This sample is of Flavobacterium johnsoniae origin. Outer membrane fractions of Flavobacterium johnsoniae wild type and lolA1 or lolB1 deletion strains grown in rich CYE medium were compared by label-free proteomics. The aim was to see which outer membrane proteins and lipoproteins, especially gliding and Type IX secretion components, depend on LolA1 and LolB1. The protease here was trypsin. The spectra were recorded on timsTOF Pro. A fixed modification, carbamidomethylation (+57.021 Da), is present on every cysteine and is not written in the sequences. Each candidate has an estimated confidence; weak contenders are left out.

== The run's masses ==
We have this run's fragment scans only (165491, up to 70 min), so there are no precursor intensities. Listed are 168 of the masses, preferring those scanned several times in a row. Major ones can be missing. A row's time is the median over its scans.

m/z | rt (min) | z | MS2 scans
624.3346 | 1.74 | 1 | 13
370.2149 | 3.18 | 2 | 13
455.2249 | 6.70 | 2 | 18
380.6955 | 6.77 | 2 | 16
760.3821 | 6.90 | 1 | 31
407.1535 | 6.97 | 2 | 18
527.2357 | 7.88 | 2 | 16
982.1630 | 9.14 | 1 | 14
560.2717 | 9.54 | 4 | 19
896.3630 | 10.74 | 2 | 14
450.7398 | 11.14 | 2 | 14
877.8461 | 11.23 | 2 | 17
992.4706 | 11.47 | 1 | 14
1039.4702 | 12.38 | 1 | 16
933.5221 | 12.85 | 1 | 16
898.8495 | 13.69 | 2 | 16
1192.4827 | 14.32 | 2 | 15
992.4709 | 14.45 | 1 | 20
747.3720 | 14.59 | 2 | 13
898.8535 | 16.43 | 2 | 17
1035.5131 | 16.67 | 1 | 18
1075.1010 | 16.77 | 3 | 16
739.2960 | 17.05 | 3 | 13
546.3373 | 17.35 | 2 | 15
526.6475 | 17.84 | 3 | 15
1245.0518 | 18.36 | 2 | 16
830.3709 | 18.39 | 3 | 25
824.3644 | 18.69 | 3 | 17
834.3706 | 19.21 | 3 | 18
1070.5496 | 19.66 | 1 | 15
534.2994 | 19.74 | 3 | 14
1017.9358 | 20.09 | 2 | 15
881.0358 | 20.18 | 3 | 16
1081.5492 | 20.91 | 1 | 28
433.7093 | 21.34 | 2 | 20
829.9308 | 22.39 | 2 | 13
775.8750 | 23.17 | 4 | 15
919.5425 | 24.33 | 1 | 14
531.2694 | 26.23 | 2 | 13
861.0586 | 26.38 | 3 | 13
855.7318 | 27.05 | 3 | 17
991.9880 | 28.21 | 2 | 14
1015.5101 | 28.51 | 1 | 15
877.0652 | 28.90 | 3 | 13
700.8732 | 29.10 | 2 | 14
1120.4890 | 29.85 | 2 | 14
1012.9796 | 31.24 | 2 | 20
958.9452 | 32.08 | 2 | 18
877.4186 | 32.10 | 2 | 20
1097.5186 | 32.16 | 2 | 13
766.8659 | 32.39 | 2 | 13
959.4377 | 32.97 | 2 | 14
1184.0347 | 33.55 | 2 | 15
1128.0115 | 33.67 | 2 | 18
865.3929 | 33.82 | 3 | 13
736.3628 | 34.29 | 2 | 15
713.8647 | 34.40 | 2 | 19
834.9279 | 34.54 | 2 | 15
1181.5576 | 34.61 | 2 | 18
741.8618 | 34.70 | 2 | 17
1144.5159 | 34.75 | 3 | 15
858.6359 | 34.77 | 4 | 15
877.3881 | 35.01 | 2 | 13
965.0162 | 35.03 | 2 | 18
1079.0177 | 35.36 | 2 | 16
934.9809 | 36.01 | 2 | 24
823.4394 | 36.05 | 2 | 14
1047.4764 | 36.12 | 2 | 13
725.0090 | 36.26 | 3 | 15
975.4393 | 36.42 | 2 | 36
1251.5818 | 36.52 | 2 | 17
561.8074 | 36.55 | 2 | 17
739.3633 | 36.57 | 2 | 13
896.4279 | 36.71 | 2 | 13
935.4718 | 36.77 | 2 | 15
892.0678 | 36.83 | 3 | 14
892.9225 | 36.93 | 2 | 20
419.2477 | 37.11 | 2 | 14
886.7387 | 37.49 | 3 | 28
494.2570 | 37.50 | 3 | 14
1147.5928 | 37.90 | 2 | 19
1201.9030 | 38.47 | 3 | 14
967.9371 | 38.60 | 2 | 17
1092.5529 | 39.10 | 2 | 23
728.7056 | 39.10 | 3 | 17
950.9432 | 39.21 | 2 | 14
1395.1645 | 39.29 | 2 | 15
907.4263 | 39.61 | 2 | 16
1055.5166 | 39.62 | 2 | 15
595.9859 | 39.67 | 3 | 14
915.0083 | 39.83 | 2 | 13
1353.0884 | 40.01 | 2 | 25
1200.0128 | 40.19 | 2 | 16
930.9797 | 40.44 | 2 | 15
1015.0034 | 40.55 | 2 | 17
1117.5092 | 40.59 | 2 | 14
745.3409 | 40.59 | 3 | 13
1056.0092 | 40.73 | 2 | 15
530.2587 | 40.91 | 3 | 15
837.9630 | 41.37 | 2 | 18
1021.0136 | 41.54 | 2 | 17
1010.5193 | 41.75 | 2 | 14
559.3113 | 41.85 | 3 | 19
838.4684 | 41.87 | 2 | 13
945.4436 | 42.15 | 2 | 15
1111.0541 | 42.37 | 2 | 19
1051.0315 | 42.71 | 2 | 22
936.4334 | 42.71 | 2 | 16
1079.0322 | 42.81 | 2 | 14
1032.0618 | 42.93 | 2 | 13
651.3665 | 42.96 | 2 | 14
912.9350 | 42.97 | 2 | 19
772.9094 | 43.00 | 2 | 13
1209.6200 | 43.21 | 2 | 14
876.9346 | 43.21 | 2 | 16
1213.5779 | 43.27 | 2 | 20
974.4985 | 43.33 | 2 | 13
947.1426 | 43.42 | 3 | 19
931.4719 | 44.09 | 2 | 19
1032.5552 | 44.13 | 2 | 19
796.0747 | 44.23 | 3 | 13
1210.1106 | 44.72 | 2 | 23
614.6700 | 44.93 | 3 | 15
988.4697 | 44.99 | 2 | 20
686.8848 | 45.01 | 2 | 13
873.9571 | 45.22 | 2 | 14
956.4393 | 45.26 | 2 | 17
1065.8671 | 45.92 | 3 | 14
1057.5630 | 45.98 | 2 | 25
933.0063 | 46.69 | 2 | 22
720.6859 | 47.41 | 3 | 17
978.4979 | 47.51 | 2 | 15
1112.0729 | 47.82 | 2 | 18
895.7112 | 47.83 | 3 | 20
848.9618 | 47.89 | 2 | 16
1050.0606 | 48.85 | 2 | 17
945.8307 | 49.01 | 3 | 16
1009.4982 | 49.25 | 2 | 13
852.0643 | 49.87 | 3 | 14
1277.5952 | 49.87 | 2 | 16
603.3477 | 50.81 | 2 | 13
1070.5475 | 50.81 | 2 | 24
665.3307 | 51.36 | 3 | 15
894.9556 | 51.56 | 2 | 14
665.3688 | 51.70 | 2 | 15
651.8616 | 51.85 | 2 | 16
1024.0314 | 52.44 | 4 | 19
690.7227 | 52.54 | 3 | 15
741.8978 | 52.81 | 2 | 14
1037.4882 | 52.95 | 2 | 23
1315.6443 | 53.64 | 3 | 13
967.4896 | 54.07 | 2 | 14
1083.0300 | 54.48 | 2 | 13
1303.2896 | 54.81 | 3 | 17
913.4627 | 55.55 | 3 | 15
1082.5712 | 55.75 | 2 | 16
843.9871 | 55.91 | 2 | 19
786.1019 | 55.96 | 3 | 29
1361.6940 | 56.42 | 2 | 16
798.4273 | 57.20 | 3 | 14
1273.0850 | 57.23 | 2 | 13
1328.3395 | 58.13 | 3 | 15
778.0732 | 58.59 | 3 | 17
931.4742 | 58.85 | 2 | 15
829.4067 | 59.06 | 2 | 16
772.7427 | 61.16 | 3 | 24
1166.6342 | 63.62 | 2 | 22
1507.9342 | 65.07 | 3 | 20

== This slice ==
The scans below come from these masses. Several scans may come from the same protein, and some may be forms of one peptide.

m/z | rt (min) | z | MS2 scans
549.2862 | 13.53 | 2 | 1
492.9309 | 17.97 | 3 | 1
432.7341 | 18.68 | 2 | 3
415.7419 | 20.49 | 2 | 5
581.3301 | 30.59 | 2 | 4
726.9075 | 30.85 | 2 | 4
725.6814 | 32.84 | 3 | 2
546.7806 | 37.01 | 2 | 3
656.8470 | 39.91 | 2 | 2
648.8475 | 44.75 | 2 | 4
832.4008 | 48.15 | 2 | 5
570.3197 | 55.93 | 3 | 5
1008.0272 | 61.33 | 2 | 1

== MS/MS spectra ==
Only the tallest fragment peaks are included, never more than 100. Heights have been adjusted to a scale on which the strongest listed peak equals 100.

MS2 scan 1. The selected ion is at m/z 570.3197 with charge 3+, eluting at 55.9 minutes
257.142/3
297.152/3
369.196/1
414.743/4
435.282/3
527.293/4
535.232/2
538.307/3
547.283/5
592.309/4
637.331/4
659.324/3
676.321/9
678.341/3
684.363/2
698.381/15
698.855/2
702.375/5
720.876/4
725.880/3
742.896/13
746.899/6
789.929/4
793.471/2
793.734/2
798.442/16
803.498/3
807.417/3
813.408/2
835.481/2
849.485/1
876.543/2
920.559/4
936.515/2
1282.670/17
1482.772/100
Ranking:
1. LISAALLTHNGKIDDK (85%)
2. none of these (15%)
Fragment assignments: 698.38 [y13++], 1482.77 [y14+], 798.44 [y15++], 920.56 [b9+], 789.93 [y15-NH3++]

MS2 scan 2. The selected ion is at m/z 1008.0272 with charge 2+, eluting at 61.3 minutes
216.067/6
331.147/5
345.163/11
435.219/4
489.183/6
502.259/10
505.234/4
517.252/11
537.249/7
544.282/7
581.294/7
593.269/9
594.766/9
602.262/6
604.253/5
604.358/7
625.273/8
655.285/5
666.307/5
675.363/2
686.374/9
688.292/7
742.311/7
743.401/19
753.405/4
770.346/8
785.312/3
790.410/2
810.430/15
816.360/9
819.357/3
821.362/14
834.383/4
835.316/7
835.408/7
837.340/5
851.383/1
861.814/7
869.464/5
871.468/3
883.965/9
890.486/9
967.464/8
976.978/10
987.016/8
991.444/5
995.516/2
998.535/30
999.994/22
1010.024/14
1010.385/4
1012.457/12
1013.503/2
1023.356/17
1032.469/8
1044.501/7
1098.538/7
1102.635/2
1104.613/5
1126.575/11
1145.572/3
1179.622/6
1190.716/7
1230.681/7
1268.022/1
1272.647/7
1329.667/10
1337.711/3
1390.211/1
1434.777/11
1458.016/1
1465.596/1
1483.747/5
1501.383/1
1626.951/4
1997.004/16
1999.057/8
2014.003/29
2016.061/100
Ranking:
1. FTFGQGFQVLFGPSLDVR (90%)
Fragment assignments: 686.37 [y6+], 743.40 [y7+], 890.49 [y8+], 1102.64 [y10+], 1230.68 [y11+], 1434.78 [y13+], 810.43 [y15++], 883.97 [y16++], 1272.65 [b11+], 1329.67 [b12+]

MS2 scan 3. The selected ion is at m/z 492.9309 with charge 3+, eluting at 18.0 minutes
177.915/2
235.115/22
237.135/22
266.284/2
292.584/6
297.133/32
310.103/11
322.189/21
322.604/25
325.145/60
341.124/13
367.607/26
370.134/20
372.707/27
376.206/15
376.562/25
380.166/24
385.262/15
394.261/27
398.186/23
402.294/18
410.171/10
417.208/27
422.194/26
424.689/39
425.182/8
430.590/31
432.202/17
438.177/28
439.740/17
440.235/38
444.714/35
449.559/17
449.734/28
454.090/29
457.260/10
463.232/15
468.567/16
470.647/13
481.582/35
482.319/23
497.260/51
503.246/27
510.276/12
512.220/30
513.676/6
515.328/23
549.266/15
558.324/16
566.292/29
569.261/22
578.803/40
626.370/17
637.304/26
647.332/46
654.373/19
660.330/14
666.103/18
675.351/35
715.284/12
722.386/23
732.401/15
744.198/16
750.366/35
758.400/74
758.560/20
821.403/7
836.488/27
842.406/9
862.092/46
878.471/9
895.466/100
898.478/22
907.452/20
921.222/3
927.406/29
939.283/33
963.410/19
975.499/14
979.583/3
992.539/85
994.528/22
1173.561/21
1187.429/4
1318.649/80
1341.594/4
Ranking:
1. LAHYPHNENIIR (90%)
Fragment assignments: 515.33 [y4+], 895.47 [y7+], 992.54 [y8+], 322.19 [b3+], 417.21 [b7++], 626.37 [y5-H2O+], 975.50 [y8-NH3+]

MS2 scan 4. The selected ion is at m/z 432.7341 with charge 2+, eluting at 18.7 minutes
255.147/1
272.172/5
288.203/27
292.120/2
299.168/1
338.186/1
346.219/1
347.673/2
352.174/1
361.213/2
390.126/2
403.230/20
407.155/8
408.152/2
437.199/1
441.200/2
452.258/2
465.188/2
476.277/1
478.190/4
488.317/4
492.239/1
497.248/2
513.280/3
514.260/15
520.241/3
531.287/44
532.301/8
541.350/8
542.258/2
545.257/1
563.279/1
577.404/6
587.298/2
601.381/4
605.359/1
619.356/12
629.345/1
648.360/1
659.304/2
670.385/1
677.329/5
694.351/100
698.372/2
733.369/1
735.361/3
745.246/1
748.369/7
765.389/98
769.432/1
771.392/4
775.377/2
Ranking:
1. VAYQDLR (99%)
Fragment assignments: 288.20 [y2+], 403.23 [y3+], 531.29 [y4+], 694.35 [y5+], 765.39 [y6+], 513.28 [y4-H2O+], 514.26 [y4-NH3+], 677.33 [y5-NH3+], 748.37 [y6-NH3+], 407.16 [internal YQD], 478.19 [internal AYQD], 520.24 [internal YQDL]

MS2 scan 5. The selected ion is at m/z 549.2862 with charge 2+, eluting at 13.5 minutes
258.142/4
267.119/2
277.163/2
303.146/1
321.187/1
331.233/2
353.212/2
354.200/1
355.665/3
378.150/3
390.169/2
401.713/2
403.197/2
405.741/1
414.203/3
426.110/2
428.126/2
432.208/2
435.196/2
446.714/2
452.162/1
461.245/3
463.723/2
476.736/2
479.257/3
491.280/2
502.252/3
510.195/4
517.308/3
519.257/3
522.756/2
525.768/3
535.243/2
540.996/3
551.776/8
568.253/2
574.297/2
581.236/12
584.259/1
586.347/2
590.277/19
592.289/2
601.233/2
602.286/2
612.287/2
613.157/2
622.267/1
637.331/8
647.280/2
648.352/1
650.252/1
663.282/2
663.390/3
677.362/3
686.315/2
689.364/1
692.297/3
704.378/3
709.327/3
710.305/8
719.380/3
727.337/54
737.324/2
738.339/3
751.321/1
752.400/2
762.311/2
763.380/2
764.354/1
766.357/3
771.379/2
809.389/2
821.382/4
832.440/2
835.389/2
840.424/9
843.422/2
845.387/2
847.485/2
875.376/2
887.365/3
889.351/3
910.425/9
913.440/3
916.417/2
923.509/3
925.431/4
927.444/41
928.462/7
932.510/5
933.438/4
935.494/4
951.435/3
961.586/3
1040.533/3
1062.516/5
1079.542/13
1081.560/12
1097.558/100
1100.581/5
Ranking:
1. GISIHEENAK (99%)
Fragment assignments: 590.28 [y5+], 727.34 [y6+], 840.42 [y7+], 927.44 [y8+], 1040.53 [y9+], 258.14 [b3+], 637.33 [b6+], 951.44 [b9+], 709.33 [y6-H2O+], 710.31 [y6-NH3+], 355.67 [y6-NH3++], 910.43 [y8-NH3+], 353.21 [b4-H2O+], 933.44 [b9-H2O+], 1097.56 [prec+], 510.20 [internal HEEN]

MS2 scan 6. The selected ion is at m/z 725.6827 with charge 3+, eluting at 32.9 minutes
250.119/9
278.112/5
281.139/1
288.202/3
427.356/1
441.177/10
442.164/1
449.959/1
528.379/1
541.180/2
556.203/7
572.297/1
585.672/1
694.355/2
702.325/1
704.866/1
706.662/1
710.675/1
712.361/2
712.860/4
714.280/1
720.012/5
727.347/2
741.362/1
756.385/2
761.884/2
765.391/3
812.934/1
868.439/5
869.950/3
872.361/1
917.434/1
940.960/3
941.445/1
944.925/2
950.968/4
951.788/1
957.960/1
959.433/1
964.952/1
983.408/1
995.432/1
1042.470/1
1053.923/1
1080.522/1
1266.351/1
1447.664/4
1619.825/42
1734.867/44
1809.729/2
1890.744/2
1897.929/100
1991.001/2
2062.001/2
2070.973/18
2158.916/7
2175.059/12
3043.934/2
Compared with scan 4, this peptide measures about 1310.57 Da heavier. The peaks in common include that scan's y2+, y5+ and y6+.
Ranking:
1. NYYDPVSETNKVAYQDLR (90%)
Fragment assignments: 288.20 [y2+], 694.36 [y5+], 765.39 [y6+], 712.36 [y12++], 761.88 [y13++], 1619.83 [y14+], 1734.87 [y15+], 1897.93 [y16+], 278.11 [b2+], 441.18 [b3+], 556.20 [b4+], 741.36 [b13++], 940.96 [y16-NH3++], 250.12 [a2+], 720.01 [prec-NH3+++], 442.16 [internal YYD]

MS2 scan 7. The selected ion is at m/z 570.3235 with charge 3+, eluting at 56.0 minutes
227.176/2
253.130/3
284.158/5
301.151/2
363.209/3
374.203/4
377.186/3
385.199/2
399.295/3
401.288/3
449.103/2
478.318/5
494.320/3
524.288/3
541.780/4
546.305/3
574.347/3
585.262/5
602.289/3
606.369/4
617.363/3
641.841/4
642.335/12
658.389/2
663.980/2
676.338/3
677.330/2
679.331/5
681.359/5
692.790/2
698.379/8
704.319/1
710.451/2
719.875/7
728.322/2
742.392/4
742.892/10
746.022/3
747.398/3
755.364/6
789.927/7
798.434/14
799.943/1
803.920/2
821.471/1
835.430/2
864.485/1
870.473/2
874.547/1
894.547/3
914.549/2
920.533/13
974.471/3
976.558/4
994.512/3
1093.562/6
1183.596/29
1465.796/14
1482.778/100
Ranking:
1. LISAALLTHNGKIDDK (35%)
2. none of these (65%)
Fragment assignments: 698.38 [y13++], 1482.78 [y14+], 798.43 [y15++], 227.18 [b2+], 920.53 [b9+], 546.31 [b11++], 789.93 [y15-NH3++], 658.39 [b13-NH3++]

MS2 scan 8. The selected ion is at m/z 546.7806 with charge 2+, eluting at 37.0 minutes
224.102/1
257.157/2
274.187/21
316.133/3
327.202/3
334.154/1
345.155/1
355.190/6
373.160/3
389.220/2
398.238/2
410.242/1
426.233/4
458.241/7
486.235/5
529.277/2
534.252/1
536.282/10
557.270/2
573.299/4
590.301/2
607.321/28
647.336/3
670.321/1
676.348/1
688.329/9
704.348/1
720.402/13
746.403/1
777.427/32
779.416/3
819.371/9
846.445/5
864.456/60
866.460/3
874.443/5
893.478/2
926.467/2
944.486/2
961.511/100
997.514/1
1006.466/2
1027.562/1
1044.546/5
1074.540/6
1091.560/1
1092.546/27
Ranking:
1. MPSGLAFDVR (99%)
Fragment assignments: 274.19 [y2+], 389.22 [y3+], 536.28 [y4+], 607.32 [y5+], 720.40 [y6+], 777.43 [y7+], 864.46 [y8+], 961.51 [y9+], 316.13 [b3+], 373.16 [b4+], 486.24 [b5+], 557.27 [b6+], 704.35 [b7+], 819.37 [b8+], 257.16 [y2-NH3+], 590.30 [y5-NH3+], 846.45 [y8-H2O+], 944.49 [y9-NH3+], 458.24 [a5+], 529.28 [a6+], 676.35 [a7+], 1092.55 [prec+], 426.23 [internal PSGLA]
Probable co-eluting peptide: SLFVLGESNK (2+), giving 534.25 [y5+], 647.34 [y6+], 746.40 [y7+], 893.48 [y8+]

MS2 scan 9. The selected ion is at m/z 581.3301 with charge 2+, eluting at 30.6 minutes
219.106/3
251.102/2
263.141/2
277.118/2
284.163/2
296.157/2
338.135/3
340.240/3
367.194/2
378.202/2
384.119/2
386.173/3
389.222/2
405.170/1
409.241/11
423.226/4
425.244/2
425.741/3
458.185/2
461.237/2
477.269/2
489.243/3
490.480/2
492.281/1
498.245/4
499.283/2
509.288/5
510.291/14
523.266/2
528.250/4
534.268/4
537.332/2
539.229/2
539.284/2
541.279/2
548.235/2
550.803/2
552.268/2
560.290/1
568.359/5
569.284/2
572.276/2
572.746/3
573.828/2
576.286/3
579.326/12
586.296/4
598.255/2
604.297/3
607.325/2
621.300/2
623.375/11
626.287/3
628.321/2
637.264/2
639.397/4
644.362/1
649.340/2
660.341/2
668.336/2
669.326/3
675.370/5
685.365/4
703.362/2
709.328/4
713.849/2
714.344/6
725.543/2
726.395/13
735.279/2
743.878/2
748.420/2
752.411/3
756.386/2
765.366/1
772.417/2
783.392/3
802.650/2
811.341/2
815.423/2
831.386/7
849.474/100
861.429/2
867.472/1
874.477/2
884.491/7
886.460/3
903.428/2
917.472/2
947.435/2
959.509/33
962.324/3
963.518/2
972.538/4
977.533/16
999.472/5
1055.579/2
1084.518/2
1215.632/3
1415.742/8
Ranking:
1. ALQPEITYVK (99%)
Fragment assignments: 409.24 [y3+], 510.29 [y4+], 623.38 [y5+], 752.41 [y6+], 849.47 [y7+], 425.24 [y7++], 977.53 [y8+], 539.28 [b5+], 492.28 [y4-H2O+], 959.51 [y8-H2O+], 296.16 [b3-NH3+], 263.14 [internal YV], 378.20 [internal ITY], 477.27 [internal ITYV], 604.30 [internal PEITY], 703.36 [internal PEITYV]

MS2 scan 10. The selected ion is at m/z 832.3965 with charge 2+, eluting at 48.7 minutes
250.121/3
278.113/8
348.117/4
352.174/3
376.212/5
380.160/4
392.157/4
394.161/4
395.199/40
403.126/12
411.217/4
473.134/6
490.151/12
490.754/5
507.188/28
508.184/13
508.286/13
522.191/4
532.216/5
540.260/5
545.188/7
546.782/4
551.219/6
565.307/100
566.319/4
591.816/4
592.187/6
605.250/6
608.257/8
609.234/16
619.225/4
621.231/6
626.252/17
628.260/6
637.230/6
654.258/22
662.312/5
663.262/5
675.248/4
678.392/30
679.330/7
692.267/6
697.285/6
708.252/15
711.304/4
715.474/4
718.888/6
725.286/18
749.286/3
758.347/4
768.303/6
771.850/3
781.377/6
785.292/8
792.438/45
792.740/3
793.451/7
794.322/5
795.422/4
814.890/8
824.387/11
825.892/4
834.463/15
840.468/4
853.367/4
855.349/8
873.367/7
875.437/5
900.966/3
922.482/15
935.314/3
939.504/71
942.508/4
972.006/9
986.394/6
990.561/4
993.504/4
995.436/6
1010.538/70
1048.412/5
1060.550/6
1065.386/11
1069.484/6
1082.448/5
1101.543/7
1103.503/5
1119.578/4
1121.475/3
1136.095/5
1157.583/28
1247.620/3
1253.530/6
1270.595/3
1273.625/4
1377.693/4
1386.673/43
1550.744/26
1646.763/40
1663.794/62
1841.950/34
Ranking:
1. NYNDFAFNLGLGYR (99%)
Fragment assignments: 395.20 [y3+], 508.29 [y4+], 565.31 [y5+], 678.39 [y6+], 792.44 [y7+], 939.50 [y8+], 1010.54 [y9+], 1386.67 [y12+], 278.11 [b2+], 392.16 [b3+], 507.19 [b4+], 654.26 [b5+], 725.29 [b6+], 986.39 [b8+], 922.48 [y8-NH3+], 993.50 [y9-NH3+], 490.15 [b4-NH3+], 637.23 [b5-NH3+], 708.25 [b6-NH3+], 1082.45 [b9-NH3+], 250.12 [a2+], 626.25 [a5+]

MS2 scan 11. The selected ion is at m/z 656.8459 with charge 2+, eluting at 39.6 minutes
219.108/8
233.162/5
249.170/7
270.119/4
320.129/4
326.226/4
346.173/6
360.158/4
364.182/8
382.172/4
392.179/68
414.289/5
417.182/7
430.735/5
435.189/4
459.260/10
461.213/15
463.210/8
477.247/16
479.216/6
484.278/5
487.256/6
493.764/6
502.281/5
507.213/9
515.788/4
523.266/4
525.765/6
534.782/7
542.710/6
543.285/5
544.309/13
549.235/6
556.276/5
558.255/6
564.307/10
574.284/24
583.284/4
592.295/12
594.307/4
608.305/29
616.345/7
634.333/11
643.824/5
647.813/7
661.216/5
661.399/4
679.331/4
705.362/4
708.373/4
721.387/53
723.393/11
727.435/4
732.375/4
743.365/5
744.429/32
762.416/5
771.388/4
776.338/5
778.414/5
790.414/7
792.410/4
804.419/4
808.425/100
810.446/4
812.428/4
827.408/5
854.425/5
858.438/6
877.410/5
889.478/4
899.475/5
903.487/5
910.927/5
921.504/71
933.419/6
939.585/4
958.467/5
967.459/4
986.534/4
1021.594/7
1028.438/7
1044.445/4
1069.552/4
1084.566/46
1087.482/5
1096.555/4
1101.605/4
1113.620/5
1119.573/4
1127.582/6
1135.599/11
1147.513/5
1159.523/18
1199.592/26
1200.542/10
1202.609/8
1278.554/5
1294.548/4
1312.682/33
Ranking:
1. LDYLSLSM(ox)INK (99%)
Fragment assignments: 608.31 [y5+], 721.39 [y6+], 808.43 [y7+], 921.50 [y8+], 1084.57 [y9+], 1199.59 [y10+], 392.18 [b3+], 592.30 [b5+], 792.41 [b7+], 544.31 [y5-CH4SO+], 790.41 [y7-H2O+], 903.49 [y8-H2O+], 1135.60 [y10-CH4SO+], 487.26 [b4-H2O+], 574.28 [b5-H2O+], 364.18 [a3+], 1312.68 [prec+], 435.19 [internal SLSM(ox)]

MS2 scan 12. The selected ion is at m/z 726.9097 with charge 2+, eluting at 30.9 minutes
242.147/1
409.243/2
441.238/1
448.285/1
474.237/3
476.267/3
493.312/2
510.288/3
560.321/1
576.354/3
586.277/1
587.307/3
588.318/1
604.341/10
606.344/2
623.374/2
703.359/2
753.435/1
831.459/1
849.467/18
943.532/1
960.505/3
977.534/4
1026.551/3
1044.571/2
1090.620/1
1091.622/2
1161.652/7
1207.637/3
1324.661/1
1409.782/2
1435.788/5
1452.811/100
Compared with scan 9, the neutral mass is about 291.16 Da heavier. Recurring here: that scan's y3+, y4+, y5+, y7+ and y8+.
Ranking:
1. KYALQPEITYVK (99%)
Fragment assignments: 409.24 [y3+], 510.29 [y4+], 623.37 [y5+], 849.47 [y7+], 977.53 [y8+], 1090.62 [y9+], 1161.65 [y10+], 604.34 [b5+], 943.53 [b8+], 1044.57 [b9+], 1207.64 [b10+], 606.34 [y5-NH3+], 831.46 [y7-H2O+], 960.51 [y8-NH3+], 1026.55 [b9-H2O+], 576.35 [a5+], 1452.81 [prec+]

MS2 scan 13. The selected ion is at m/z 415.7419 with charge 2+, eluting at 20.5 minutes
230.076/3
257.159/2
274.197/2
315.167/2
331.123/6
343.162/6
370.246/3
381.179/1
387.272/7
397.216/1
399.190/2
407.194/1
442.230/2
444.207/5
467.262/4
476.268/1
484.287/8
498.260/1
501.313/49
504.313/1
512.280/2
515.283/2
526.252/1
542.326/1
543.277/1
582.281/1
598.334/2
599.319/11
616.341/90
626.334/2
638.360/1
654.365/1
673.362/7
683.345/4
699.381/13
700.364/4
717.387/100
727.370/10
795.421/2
Ranking:
1. LTDNLVR (99%)
Fragment assignments: 387.27 [y3+], 501.31 [y4+], 616.34 [y5+], 717.39 [y6+], 444.21 [b4+], 257.16 [y2-NH3+], 370.25 [y3-NH3+], 484.29 [y4-NH3+], 598.33 [y5-H2O+], 599.32 [y5-NH3+], 699.38 [y6-H2O+], 700.36 [y6-NH3+], 230.08 [internal DN], 331.12 [internal TDN], 343.16 [internal DNL], 442.23 [internal DNLV]

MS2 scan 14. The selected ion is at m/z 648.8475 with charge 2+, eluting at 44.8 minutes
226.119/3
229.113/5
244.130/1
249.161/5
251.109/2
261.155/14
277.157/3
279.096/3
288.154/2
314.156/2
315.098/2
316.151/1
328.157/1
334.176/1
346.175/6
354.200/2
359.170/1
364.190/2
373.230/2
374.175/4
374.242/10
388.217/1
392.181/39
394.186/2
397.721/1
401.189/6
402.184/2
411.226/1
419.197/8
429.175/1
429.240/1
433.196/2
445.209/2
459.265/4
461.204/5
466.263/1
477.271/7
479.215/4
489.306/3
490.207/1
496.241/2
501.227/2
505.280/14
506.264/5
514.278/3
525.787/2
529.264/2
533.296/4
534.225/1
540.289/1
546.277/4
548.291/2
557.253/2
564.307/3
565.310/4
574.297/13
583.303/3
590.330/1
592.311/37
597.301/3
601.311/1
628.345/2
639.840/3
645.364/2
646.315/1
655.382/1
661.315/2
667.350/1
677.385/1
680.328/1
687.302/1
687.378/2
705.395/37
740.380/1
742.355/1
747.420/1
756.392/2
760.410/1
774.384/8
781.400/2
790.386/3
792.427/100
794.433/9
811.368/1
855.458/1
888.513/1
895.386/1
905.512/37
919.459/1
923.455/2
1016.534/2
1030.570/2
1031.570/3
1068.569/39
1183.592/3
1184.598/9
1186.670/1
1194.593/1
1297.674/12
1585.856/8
Compared with scan 11, the neutral mass is about 16.00 Da lighter. Recurring here: scan 11's b3+. Moved by the same mass: scan 11's y5+ to 592.31, y8+ to 905.51, y9+ to 1068.57, y10+ to 1183.59.
Ranking:
1. LDYLSLSMINK (99%)
Fragment assignments: 261.16 [y2+], 374.24 [y3+], 505.28 [y4+], 592.31 [y5+], 905.51 [y8+], 1068.57 [y9+], 1183.59 [y10+], 392.18 [b3+], 923.46 [b8+], 244.13 [y2-NH3+], 525.79 [y9-H2O++], 583.30 [y10-H2O++], 374.18 [b3-H2O+], 687.38 [b6-H2O+], 364.19 [a3+], 639.84 [prec-H2O++], 249.16 [internal YL-CO], 277.16 [internal YL], 279.10 [internal DY], 288.15 [internal SLS], 419.20 [internal SLSM], 477.27 [internal YLSL], 479.22 [internal DYLS]

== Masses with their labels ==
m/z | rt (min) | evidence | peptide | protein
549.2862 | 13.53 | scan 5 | GISIHEENAK | Beta-glucuronidase (A5FC62)
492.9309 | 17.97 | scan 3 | LAHYPHNENIIR | Beta-glucuronidase (A5FC62)
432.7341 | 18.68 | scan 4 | VAYQDLR | Outer membrane insertion C-terminal signal (A0A1M5HI02)
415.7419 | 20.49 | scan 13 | LTDNLVR | Outer membrane insertion C-terminal signal (A0A1M5HI02)
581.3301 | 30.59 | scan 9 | ALQPEITYVK | Outer membrane insertion C-terminal signal (A0A1M5HI02)
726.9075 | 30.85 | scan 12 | KYALQPEITYVK | Outer membrane insertion C-terminal signal (A0A1M5HI02)
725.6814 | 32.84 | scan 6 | NYYDPVSETNKVAYQDLR | Outer membrane insertion C-terminal signal (A0A1M5HI02)
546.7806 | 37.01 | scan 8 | MPSGLAFDVR | Outer membrane insertion C-terminal signal (A0A1M5HI02)
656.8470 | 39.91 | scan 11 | LDYLSLSM(ox)INK | Outer membrane insertion C-terminal signal (A0A1M5HI02)
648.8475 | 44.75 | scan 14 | LDYLSLSMINK | Outer membrane insertion C-terminal signal (A0A1M5HI02)
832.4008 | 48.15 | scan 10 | NYNDFAFNLGLGYR | Outer membrane insertion C-terminal signal (A0A1M5HI02)
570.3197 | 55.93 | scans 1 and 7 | LISAALLTHNGKIDDK | a variant or close relative of Beta-glucuronidase (A5FC62)
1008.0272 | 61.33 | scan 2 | FTFGQGFQVLFGPSLDVR | Outer membrane insertion C-terminal signal (A0A1M5HI02)

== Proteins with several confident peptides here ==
- Scans 1, 3 and 5: 3 peptides of Beta-glucuronidase (Fjoh_4198, A5FC62) or of its close relatives. Scan 7 may belong here too.
- Scans 2, 4, 6, 8, 9, 10, 11, 12, 13 and 14: 9 peptides of Outer membrane insertion C-terminal signal (SAMN05444388_101865, A0A1M5HI02). These scans cover residues 62-73, 82-135 and 138-161 of its 205 residues.